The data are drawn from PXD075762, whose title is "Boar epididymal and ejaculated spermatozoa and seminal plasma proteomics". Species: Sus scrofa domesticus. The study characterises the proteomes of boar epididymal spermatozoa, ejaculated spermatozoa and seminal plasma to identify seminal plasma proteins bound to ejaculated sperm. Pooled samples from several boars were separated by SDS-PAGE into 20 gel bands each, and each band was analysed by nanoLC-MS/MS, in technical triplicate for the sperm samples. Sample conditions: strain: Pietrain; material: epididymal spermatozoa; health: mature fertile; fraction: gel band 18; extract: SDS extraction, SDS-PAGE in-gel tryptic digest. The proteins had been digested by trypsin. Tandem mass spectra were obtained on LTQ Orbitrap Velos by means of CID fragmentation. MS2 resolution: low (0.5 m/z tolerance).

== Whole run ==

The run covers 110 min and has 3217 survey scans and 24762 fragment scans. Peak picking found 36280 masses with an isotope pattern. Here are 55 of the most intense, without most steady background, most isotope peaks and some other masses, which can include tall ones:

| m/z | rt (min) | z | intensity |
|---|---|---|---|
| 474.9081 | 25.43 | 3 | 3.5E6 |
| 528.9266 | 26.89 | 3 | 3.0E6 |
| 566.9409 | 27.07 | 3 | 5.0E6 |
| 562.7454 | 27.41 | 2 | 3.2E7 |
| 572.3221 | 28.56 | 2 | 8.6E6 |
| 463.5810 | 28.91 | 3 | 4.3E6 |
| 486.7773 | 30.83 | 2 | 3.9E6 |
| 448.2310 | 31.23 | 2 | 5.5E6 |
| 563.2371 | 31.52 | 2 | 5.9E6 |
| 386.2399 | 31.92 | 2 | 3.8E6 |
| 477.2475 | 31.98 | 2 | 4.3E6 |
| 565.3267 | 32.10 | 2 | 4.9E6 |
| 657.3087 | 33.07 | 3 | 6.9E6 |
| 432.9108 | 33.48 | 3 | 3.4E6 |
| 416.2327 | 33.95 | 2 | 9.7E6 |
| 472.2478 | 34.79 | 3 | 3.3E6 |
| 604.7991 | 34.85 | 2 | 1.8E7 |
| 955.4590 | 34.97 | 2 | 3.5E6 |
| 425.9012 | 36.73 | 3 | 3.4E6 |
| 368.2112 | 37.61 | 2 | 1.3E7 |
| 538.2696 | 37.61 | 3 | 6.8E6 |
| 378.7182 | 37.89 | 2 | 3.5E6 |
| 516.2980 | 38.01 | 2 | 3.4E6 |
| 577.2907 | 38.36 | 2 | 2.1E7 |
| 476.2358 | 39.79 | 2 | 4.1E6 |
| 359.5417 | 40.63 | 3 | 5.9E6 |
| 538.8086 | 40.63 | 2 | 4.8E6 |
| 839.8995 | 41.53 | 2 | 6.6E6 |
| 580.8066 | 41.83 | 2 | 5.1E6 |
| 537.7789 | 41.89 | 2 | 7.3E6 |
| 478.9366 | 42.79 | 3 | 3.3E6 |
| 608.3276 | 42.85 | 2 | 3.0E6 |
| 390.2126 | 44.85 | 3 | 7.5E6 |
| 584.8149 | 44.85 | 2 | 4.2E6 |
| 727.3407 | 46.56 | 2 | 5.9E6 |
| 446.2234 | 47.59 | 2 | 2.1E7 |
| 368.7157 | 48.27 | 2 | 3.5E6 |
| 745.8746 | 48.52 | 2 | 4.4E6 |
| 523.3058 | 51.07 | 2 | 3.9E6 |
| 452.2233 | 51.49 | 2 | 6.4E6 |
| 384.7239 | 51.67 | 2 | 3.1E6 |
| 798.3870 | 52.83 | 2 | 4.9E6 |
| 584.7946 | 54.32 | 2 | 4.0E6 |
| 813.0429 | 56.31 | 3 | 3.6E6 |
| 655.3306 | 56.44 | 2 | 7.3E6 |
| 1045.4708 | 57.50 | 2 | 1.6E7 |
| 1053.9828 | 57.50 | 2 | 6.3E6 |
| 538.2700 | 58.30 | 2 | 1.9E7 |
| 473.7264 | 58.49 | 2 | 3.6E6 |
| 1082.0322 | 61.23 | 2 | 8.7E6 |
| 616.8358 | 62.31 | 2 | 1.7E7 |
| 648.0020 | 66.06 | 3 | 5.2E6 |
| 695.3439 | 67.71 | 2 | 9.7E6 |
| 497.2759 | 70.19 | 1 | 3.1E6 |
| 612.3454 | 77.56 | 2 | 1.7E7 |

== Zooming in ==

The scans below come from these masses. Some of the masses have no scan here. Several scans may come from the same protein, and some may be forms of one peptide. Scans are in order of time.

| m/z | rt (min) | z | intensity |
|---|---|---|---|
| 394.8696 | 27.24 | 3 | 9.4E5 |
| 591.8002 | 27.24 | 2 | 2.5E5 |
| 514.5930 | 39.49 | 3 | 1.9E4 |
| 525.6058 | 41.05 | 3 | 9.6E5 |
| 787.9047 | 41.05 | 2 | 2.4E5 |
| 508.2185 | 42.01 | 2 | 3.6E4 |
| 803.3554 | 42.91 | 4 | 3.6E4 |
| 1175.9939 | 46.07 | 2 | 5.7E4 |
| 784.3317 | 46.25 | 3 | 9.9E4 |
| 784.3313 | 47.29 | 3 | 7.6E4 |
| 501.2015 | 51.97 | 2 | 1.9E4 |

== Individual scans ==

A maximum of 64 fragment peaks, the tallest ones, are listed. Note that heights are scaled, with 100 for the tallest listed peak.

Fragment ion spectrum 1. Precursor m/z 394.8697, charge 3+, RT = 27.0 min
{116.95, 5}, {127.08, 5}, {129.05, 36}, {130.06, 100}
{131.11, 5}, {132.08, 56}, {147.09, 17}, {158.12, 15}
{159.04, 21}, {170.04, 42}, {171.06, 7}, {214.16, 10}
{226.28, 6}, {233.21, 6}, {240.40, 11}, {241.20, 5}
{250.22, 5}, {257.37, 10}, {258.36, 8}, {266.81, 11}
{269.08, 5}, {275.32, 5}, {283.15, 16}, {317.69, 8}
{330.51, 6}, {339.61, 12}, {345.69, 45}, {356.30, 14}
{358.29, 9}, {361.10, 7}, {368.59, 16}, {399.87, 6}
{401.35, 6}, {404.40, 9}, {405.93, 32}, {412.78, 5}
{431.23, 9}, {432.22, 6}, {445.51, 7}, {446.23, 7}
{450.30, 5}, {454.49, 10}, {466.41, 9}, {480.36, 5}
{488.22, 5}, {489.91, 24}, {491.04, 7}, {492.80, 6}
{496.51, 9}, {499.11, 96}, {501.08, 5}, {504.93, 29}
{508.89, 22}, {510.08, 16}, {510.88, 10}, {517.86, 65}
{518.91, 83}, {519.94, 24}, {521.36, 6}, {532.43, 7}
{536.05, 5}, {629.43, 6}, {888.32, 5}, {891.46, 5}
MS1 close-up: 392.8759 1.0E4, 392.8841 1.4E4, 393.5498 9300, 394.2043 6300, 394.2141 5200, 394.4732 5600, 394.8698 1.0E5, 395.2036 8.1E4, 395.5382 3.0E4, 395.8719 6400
Suggested sequence: WWYDKEKK (confidence 0.99)
Peaks accounted for:
y1-H2O 129.05
y1-NH3 130.06
y1 147.09
imm W 159.04
y4²⁺ 266.81
y2 275.32
y3 404.40
y6²⁺ 405.93
y7-H2O²⁺ 489.91
y7²⁺ 499.11
b7²⁺ 518.91
y4 532.43

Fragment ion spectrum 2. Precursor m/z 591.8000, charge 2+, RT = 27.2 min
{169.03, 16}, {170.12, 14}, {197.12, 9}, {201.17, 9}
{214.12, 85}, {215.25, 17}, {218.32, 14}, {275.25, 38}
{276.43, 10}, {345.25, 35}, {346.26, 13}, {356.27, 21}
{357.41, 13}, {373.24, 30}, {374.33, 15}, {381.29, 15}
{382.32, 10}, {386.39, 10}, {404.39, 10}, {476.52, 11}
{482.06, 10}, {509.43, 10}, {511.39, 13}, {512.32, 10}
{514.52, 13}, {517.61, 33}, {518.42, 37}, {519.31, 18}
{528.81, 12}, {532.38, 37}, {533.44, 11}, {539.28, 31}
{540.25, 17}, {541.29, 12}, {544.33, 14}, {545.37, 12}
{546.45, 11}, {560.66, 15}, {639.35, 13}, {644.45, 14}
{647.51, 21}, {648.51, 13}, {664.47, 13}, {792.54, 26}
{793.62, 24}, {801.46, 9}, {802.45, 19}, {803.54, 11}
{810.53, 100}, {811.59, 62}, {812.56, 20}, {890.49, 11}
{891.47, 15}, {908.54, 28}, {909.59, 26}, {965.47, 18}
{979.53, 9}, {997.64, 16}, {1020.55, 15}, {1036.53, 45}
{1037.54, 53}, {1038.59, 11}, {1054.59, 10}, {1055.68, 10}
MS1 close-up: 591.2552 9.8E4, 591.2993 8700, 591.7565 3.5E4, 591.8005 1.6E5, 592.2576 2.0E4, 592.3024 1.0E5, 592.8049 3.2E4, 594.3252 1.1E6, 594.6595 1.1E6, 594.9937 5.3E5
The same neutral mass as scan 1, in a different charge state and at about the same time. The peaks in common include scan 1's y2, y3 and y4.
Suggested sequence: WWYDKEKK (confidence 0.99)
Peaks accounted for:
y2 275.25
a2 345.25
b2 373.24
y3 404.39
y4 532.38
y4 M+1 533.44
y5 647.51
y6-H2O 792.54
y6 810.53
y6 M+1 811.59
b6-H2O 890.49
b6-NH3 891.47
b6 908.54
y7-NH3 979.53
b7 1036.53

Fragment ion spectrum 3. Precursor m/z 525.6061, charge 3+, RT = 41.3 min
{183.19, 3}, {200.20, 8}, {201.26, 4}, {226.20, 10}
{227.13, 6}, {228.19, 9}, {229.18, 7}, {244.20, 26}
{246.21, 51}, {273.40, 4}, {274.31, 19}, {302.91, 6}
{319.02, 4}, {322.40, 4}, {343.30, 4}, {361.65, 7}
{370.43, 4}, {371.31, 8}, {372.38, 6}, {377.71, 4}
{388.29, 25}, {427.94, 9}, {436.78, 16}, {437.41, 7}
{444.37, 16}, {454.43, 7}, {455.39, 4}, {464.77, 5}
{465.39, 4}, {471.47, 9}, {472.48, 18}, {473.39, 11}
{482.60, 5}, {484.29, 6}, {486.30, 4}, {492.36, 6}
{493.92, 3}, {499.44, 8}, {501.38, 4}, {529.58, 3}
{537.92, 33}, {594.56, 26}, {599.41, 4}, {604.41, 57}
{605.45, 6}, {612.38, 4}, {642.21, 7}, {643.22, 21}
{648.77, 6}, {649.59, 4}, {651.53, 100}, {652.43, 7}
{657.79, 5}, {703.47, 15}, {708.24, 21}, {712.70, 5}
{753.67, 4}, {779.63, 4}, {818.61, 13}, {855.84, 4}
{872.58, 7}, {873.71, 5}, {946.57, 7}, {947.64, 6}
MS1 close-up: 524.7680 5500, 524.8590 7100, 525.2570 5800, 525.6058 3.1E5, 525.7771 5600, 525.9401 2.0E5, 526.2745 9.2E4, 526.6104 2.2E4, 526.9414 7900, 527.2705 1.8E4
Suggested sequence: C[Carbamidomethyl]LNIKQDVC[Carbamidomethyl]SLPK (confidence 0.99)
Peaks accounted for:
y2-H2O 226.20
y2 244.20
a2 246.21
b2 274.31
b3 388.29
b7-H2O²⁺ 427.94
b7²⁺ 436.78
y4 444.37
y12³⁺ 472.48
b4-NH3 484.29
b8²⁺ 486.30
b4 501.38
y9²⁺ 537.92
y10²⁺ 594.56
y5 604.41
y5 M+1 605.45
b5-NH3 612.38
y11²⁺ 651.53
y6 703.47
y12²⁺ 708.24
y7 818.61
b7 872.58
b7 M+1 873.71
y8 946.57

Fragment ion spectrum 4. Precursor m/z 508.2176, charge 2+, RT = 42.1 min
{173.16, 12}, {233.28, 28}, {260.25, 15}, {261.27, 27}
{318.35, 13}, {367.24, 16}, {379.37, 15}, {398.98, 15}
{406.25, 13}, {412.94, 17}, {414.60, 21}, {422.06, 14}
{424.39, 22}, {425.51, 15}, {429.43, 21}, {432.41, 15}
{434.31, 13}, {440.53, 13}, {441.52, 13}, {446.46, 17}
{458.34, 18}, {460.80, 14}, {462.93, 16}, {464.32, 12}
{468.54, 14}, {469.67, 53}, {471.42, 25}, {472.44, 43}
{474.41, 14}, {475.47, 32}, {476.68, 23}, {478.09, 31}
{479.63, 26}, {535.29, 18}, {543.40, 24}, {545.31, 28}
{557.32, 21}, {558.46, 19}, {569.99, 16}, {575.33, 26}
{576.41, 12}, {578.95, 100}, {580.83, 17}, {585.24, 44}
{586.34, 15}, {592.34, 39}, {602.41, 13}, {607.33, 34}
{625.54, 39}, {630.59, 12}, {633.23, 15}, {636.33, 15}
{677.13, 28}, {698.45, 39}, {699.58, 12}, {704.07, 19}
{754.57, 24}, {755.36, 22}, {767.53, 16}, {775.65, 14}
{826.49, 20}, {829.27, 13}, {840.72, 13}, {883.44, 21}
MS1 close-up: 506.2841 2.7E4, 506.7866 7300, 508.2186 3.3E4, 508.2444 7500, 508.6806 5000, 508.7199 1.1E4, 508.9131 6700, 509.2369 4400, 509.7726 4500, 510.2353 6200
Suggested sequence: FIYGGC[Carbamidomethyl]QGN (confidence 0.99)
Peaks accounted for:
y2-NH3 173.16
a2 233.28
b2 261.27
y3 318.35
b3-H2O 406.25
b3 424.39
y4 478.09
y5 535.29
y6-NH3 575.33
y6-NH3 M+1 576.41
y6 592.34
b6 698.45
b6 M+1 699.58
y7 755.36
b7 826.49
b8 883.44

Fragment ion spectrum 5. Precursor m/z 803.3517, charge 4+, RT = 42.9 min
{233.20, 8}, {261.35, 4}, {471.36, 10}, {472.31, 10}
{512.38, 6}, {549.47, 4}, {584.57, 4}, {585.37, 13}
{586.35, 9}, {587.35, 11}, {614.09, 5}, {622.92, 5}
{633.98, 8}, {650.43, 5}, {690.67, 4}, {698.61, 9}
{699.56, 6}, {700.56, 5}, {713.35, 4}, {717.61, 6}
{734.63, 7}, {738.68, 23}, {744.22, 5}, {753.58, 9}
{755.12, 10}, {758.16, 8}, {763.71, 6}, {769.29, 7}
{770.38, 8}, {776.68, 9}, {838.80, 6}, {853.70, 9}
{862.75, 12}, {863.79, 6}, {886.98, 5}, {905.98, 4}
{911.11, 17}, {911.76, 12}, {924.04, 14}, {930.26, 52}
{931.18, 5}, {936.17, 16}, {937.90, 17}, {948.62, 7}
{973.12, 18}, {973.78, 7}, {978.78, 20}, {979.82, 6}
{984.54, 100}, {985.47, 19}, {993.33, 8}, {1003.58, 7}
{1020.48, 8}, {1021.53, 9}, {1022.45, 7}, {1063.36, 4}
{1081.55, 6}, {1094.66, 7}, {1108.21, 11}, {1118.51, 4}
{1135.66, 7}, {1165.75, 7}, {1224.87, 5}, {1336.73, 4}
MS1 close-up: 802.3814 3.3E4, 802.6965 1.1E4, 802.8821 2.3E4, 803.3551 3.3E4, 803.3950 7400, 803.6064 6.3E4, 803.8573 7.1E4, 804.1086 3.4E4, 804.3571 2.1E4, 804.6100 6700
Suggested sequence: FIYGGC[Carbamidomethyl]QGNNNN[Deamidated]FQSENVC[Carbamidomethyl]KDIC[Carbamidomethyl]SQKK (confidence 0.15); else FIYGGC[Carbamidomethyl]QGNNNNFQSEN[Deamidated]VC[Carbamidomethyl]KDIC[Carbamidomethyl]SQKK (confidence 0.15); else FIYGGC[Carbamidomethyl]QGNNN[Deamidated]NFQSENVC[Carbamidomethyl]KDIC[Carbamidomethyl]SQKK (confidence 0.10); else FIYGGC[Carbamidomethyl]QGNNNNFQSENVC[Carbamidomethyl]KDIC[Carbamidomethyl]SQ[Deamidated]KK (confidence 0.10)
Peaks accounted for (best match):
a2 233.20
b2 261.35
y4-H2O 472.31
y5 650.43
y18³⁺ 738.68
b13²⁺ 744.22
y12²⁺ 755.12
y14²⁺ 862.75
y23³⁺ 911.11
y15²⁺ 936.17
y25³⁺ or y16-H2O²⁺ 984.54

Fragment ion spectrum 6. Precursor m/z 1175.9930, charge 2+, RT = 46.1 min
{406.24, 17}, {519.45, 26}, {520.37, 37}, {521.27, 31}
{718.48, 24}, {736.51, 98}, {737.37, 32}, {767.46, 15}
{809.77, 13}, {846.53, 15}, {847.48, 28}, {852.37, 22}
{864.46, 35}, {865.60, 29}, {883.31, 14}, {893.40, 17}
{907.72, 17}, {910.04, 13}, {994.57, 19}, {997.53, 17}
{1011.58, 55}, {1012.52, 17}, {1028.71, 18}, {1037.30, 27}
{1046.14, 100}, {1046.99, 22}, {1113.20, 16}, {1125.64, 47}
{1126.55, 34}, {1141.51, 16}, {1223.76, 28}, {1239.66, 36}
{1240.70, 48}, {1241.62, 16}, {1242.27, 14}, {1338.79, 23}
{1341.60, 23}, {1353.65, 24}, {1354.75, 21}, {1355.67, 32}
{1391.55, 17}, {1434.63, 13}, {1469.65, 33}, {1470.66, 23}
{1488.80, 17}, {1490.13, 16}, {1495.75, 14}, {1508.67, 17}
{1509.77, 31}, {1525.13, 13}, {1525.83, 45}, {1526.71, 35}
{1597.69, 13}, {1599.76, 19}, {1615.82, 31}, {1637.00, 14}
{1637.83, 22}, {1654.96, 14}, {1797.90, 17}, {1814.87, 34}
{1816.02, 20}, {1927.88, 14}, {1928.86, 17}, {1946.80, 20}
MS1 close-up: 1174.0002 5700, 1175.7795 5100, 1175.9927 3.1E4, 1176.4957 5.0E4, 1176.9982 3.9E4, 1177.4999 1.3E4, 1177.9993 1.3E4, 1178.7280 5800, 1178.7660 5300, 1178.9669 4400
Suggested sequence: FIYGGC[Carbamidomethyl]QGNNN[Deamidated]NFQSENVC[Carbamidomethyl]K (confidence 0.35); else FIYGGC[Carbamidomethyl]QGNN[Deamidated]NNFQSENVC[Carbamidomethyl]K (confidence 0.30); else FIYGGC[Carbamidomethyl]QGNNNN[Deamidated]FQSENVC[Carbamidomethyl]K (confidence 0.20); else FIYGGC[Carbamidomethyl]QGN[Deamidated]NNNFQSENVC[Carbamidomethyl]K (confidence 0.10)
Peaks accounted for (best match):
y3 or b3-H2O 406.24
y4 520.37
y6-H2O 718.48
y6 736.51
y6 M+1 737.37
y7-H2O 846.53
y7-NH3 847.48
y7 864.46
y15²⁺ 907.72
y8-NH3 994.57
b9 997.53
y8 1011.58
y8 M+1 1012.52
y18²⁺ 1046.14
y9 1125.64
y9 M+1 1126.55
y10 1240.70
y10 M+1 1241.62
y11 1354.75
b13-H2O 1469.65
b13-H2O M+1 1470.66
y13-NH3 1508.67
y13 1525.83
y13 M+1 1526.71
b14-H2O 1597.69
b14 1615.82
b16-NH3 1814.87
b16-NH3 M+1 1816.02
y17 1927.88

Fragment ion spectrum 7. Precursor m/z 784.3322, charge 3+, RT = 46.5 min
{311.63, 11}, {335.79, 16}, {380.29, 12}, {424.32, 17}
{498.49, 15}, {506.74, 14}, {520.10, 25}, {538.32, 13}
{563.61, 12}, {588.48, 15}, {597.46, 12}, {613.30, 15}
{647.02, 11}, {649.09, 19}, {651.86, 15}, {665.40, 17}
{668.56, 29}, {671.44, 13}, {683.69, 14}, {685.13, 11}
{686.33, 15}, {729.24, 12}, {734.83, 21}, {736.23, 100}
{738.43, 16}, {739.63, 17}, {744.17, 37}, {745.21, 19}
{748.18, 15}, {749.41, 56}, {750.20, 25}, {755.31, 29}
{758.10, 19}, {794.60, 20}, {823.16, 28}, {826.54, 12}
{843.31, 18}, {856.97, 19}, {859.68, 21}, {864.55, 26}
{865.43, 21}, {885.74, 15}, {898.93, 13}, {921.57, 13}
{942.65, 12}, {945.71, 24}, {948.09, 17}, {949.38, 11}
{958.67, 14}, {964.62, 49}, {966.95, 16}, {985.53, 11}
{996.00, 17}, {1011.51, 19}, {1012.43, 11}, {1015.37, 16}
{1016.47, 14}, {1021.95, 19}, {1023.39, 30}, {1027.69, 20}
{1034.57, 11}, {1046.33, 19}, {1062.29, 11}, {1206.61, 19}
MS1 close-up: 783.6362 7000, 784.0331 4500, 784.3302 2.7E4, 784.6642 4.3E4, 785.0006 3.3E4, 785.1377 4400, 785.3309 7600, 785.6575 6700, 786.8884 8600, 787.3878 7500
Suggested sequence: FIYGGC[Carbamidomethyl]QGNNNNFQ[Deamidated]SENVC[Carbamidomethyl]K (confidence 0.45); else FIYGGC[Carbamidomethyl]QGNNNN[Deamidated]FQSENVC[Carbamidomethyl]K (confidence 0.20); else FIYGGC[Carbamidomethyl]QGNN[Deamidated]NNFQSENVC[Carbamidomethyl]K (confidence 0.10); else FIYGGC[Carbamidomethyl]QGNNN[Deamidated]NFQSENVC[Carbamidomethyl]K (confidence 0.10)
Peaks accounted for (best match):
y8²⁺ 506.74
y4 520.10
b5 538.32
b11²⁺ 613.30
y5 649.09
y12²⁺ or b13-H2O²⁺ 734.83
y6 736.23
b13²⁺ 744.17
y17²⁺ 964.62

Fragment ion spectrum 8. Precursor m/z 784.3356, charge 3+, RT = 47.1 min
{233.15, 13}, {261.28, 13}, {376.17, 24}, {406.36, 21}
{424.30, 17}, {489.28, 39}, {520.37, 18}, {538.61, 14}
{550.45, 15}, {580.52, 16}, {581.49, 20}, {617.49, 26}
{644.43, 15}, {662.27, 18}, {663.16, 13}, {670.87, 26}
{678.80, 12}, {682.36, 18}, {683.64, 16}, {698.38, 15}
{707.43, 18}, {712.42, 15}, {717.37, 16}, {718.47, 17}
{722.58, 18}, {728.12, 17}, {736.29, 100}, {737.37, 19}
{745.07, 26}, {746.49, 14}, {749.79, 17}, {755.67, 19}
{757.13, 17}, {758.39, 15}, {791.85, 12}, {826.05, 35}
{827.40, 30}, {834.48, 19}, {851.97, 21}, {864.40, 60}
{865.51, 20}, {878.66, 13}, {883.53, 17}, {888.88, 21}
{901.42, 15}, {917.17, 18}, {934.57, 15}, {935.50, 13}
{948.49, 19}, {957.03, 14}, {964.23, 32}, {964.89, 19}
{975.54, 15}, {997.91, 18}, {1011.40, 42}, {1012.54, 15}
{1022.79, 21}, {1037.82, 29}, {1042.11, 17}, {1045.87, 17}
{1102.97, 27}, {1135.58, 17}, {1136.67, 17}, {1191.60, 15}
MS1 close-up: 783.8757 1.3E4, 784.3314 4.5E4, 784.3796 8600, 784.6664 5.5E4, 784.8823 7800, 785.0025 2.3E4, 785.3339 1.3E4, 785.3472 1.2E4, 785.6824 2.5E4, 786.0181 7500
Suggested sequence: FIYGGC[Carbamidomethyl]QGNN[Deamidated]NNFQSENVC[Carbamidomethyl]K (confidence 0.35); else FIYGGC[Carbamidomethyl]QGN[Deamidated]NNNFQSENVC[Carbamidomethyl]K (confidence 0.25); else FIYGGC[Carbamidomethyl]QGNNN[Deamidated]NFQSENVC[Carbamidomethyl]K (confidence 0.15); else FIYGGC[Carbamidomethyl]QGNNNN[Deamidated]FQSENVC[Carbamidomethyl]K (confidence 0.15)
Peaks accounted for (best match):
a2 233.15
b3 424.30
y4 or b5-H2O 520.37
b12²⁺ 670.87
b6 698.38
y6 736.29
y6 M+1 737.37
b7 826.05
y14²⁺ 827.40
b15²⁺ 851.97
y7 864.40
y7 M+1 865.51
b8 883.53
y17²⁺ 964.23
y8 1011.40
y8 M+1 1012.54
y18²⁺ 1045.87

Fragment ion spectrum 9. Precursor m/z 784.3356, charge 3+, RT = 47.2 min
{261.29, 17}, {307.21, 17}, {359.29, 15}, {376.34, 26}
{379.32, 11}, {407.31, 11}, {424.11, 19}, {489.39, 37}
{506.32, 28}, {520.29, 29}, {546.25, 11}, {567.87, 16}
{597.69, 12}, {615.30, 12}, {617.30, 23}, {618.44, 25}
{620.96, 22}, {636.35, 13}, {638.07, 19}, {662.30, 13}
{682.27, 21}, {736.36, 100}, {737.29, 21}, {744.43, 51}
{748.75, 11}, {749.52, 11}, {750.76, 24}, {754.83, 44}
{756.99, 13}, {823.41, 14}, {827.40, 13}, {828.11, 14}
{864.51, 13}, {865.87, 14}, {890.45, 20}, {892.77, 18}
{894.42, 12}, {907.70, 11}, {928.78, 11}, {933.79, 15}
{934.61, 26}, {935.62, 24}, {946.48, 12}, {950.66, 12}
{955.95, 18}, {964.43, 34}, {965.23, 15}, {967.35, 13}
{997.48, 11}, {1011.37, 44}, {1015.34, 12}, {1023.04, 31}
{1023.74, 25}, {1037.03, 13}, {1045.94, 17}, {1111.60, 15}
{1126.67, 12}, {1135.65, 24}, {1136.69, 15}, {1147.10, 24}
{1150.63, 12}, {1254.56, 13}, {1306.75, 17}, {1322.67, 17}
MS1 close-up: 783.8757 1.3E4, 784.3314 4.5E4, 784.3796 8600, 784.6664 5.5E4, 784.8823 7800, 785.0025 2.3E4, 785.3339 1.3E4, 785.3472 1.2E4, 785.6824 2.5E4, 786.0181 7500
Suggested sequence: FIYGGC[Carbamidomethyl]QGNNNN[Deamidated]FQSENVC[Carbamidomethyl]K (confidence 0.75); else FIYGGC[Carbamidomethyl]QGNNN[Deamidated]NFQSENVC[Carbamidomethyl]K (confidence 0.15); else FIYGGC[Carbamidomethyl]QGNN[Deamidated]NNFQSENVC[Carbamidomethyl]K (confidence 0.05)
Peaks accounted for (best match):
b2 261.29
y2 307.21
b3 424.11
y8²⁺ 506.32
y4 520.29
y10²⁺ 620.96
y6 736.36
y6 M+1 737.29
b13²⁺ 744.43
y14²⁺ 827.40
y7 864.51
y17²⁺ 964.43
b9 997.48
y8 1011.37
b18²⁺ 1023.04
y18²⁺ 1045.94
b10 1111.60

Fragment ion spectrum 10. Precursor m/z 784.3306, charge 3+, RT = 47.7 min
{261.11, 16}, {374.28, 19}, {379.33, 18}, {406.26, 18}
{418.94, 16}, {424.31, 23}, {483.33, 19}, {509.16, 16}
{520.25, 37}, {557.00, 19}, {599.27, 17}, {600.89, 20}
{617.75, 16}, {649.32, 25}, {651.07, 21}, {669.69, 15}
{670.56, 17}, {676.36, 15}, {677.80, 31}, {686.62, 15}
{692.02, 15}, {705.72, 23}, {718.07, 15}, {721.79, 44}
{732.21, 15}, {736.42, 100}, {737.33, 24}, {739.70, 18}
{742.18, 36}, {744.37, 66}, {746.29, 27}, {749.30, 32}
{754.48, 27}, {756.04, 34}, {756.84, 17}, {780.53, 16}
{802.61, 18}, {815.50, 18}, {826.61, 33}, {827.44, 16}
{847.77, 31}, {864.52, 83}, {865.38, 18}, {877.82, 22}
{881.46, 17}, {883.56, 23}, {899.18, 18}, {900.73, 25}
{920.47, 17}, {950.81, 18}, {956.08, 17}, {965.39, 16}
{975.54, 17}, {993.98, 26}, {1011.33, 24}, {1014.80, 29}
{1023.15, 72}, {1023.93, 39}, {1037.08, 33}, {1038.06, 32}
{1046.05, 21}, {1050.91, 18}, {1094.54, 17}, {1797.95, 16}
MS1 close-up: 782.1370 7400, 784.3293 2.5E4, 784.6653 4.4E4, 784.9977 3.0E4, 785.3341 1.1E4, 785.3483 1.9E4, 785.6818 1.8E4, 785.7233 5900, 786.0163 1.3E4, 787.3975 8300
Suggested sequence: FIYGGC[Carbamidomethyl]QGNN[Deamidated]NNFQSENVC[Carbamidomethyl]K (confidence 0.40); else FIYGGC[Carbamidomethyl]QGNNN[Deamidated]NFQSENVC[Carbamidomethyl]K (confidence 0.35); else FIYGGC[Carbamidomethyl]QGNNNN[Deamidated]FQSENVC[Carbamidomethyl]K (confidence 0.15); else FIYGGC[Carbamidomethyl]QGN[Deamidated]NNNFQSENVC[Carbamidomethyl]K (confidence 0.10)
Peaks accounted for (best match):
b2 261.11
y3 406.26
b3 424.31
y4 520.25
b10²⁺ 557.00
y5 649.32
y11²⁺ 677.80
y6 736.42
y6 M+1 737.33
b13²⁺ 744.37
y13-H2O²⁺ 754.48
b7 826.61
y7 864.52
y7 M+1 865.38
b8 883.56
y8 1011.33
b18²⁺ 1023.15
y18-H2O²⁺ 1037.08
y18²⁺ 1046.05

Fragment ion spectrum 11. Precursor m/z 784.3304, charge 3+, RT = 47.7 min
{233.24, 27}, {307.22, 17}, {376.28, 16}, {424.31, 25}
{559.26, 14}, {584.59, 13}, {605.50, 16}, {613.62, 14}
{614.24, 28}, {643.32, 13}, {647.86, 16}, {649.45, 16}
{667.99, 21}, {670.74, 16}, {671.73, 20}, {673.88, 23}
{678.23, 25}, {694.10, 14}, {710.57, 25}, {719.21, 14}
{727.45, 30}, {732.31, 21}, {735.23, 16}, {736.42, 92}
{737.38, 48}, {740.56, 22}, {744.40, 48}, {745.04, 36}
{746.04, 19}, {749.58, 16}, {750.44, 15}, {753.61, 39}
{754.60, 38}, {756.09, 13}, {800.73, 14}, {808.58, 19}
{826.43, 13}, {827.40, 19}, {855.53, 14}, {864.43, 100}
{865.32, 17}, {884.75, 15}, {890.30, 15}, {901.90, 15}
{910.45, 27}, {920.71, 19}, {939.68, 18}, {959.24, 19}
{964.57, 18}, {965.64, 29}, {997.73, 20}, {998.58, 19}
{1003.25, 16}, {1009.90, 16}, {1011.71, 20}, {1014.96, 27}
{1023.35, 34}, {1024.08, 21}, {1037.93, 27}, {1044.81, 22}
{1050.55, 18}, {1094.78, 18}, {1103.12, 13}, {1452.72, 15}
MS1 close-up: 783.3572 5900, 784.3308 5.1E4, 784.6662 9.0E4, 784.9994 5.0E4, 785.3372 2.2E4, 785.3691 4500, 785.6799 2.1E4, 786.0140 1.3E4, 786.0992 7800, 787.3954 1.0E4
Suggested sequence: FIYGGC[Carbamidomethyl]QGN[Deamidated]NNNFQSENVC[Carbamidomethyl]K (confidence 0.35); else FIYGGC[Carbamidomethyl]QGNN[Deamidated]NNFQSENVC[Carbamidomethyl]K (confidence 0.30); else FIYGGC[Carbamidomethyl]QGNNN[Deamidated]NFQSENVC[Carbamidomethyl]K (confidence 0.20); else FIYGGC[Carbamidomethyl]QGNNNN[Deamidated]FQSENVC[Carbamidomethyl]K (confidence 0.05)
Peaks accounted for (best match):
a2 233.24
y2 307.22
b3 424.31
b11²⁺ 614.24
y5 649.45
b12²⁺ 670.74
y12²⁺ or b13-H2O²⁺ 735.23
y6 736.42
y6 M+1 737.38
b13²⁺ 744.40
b14²⁺ 808.58
b7 826.43
y14²⁺ 827.40
y7 864.43
y7 M+1 865.32
y17²⁺ or b17-H2O²⁺ 964.57
y8 1011.71
b18²⁺ 1023.35

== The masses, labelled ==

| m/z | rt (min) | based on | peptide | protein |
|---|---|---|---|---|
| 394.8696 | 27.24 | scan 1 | WWYDKEKK | BPTI/Kunitz inhibitor domain-containing protein (A0A8D0XGH9) |
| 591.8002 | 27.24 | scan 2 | WWYDKEKK | BPTI/Kunitz inhibitor domain-containing protein (A0A8D0XGH9) |
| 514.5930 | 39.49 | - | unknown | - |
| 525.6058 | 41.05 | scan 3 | C[Carbamidomethyl]LNIKQDVC[Carbamidomethyl]SLPK | BPTI/Kunitz inhibitor domain-containing protein (A0A8D0XGH9) |
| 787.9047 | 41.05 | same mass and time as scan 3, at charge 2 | C[Carbamidomethyl]LNIKQDVC[Carbamidomethyl]SLPK | BPTI/Kunitz inhibitor domain-containing protein (A0A8D0XGH9) |
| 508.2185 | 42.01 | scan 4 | FIYGGC[Carbamidomethyl]QGN | BPTI/Kunitz inhibitor domain-containing protein (A0A8D0XGH9) |
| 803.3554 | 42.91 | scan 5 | FIYGGC[Carbamidomethyl]QGNNNN[Deamidated]FQSENVC[Carbamidomethyl]KDIC[Carbamidomethyl]SQKK (only a guess) | BPTI/Kunitz inhibitor domain-containing protein (A0A8D0XGH9), if the peptide is right |
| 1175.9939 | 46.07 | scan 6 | FIYGGC[Carbamidomethyl]QGNNN[Deamidated]NFQSENVC[Carbamidomethyl]K (site uncertain) | BPTI/Kunitz inhibitor domain-containing protein (A0A8D0XGH9) |
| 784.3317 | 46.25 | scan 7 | FIYGGC[Carbamidomethyl]QGNNNNFQ[Deamidated]SENVC[Carbamidomethyl]K (site uncertain) | BPTI/Kunitz inhibitor domain-containing protein (A0A8D0XGH9) |
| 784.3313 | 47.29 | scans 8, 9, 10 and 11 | FIYGGC[Carbamidomethyl]QGNNNN[Deamidated]FQSENVC[Carbamidomethyl]K (site uncertain) | BPTI/Kunitz inhibitor domain-containing protein (A0A8D0XGH9) |
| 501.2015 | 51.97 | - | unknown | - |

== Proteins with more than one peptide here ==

- Scans 1, 2, 3, 4, 6, 7, 8, 9, 10 and 11: 4 peptides of BPTI/Kunitz inhibitor domain-containing protein (A0A8D0XGH9). These scans cover residues 107-119, 131-138 and 143-162 of its 175 residues. Scan 5 may belong here too.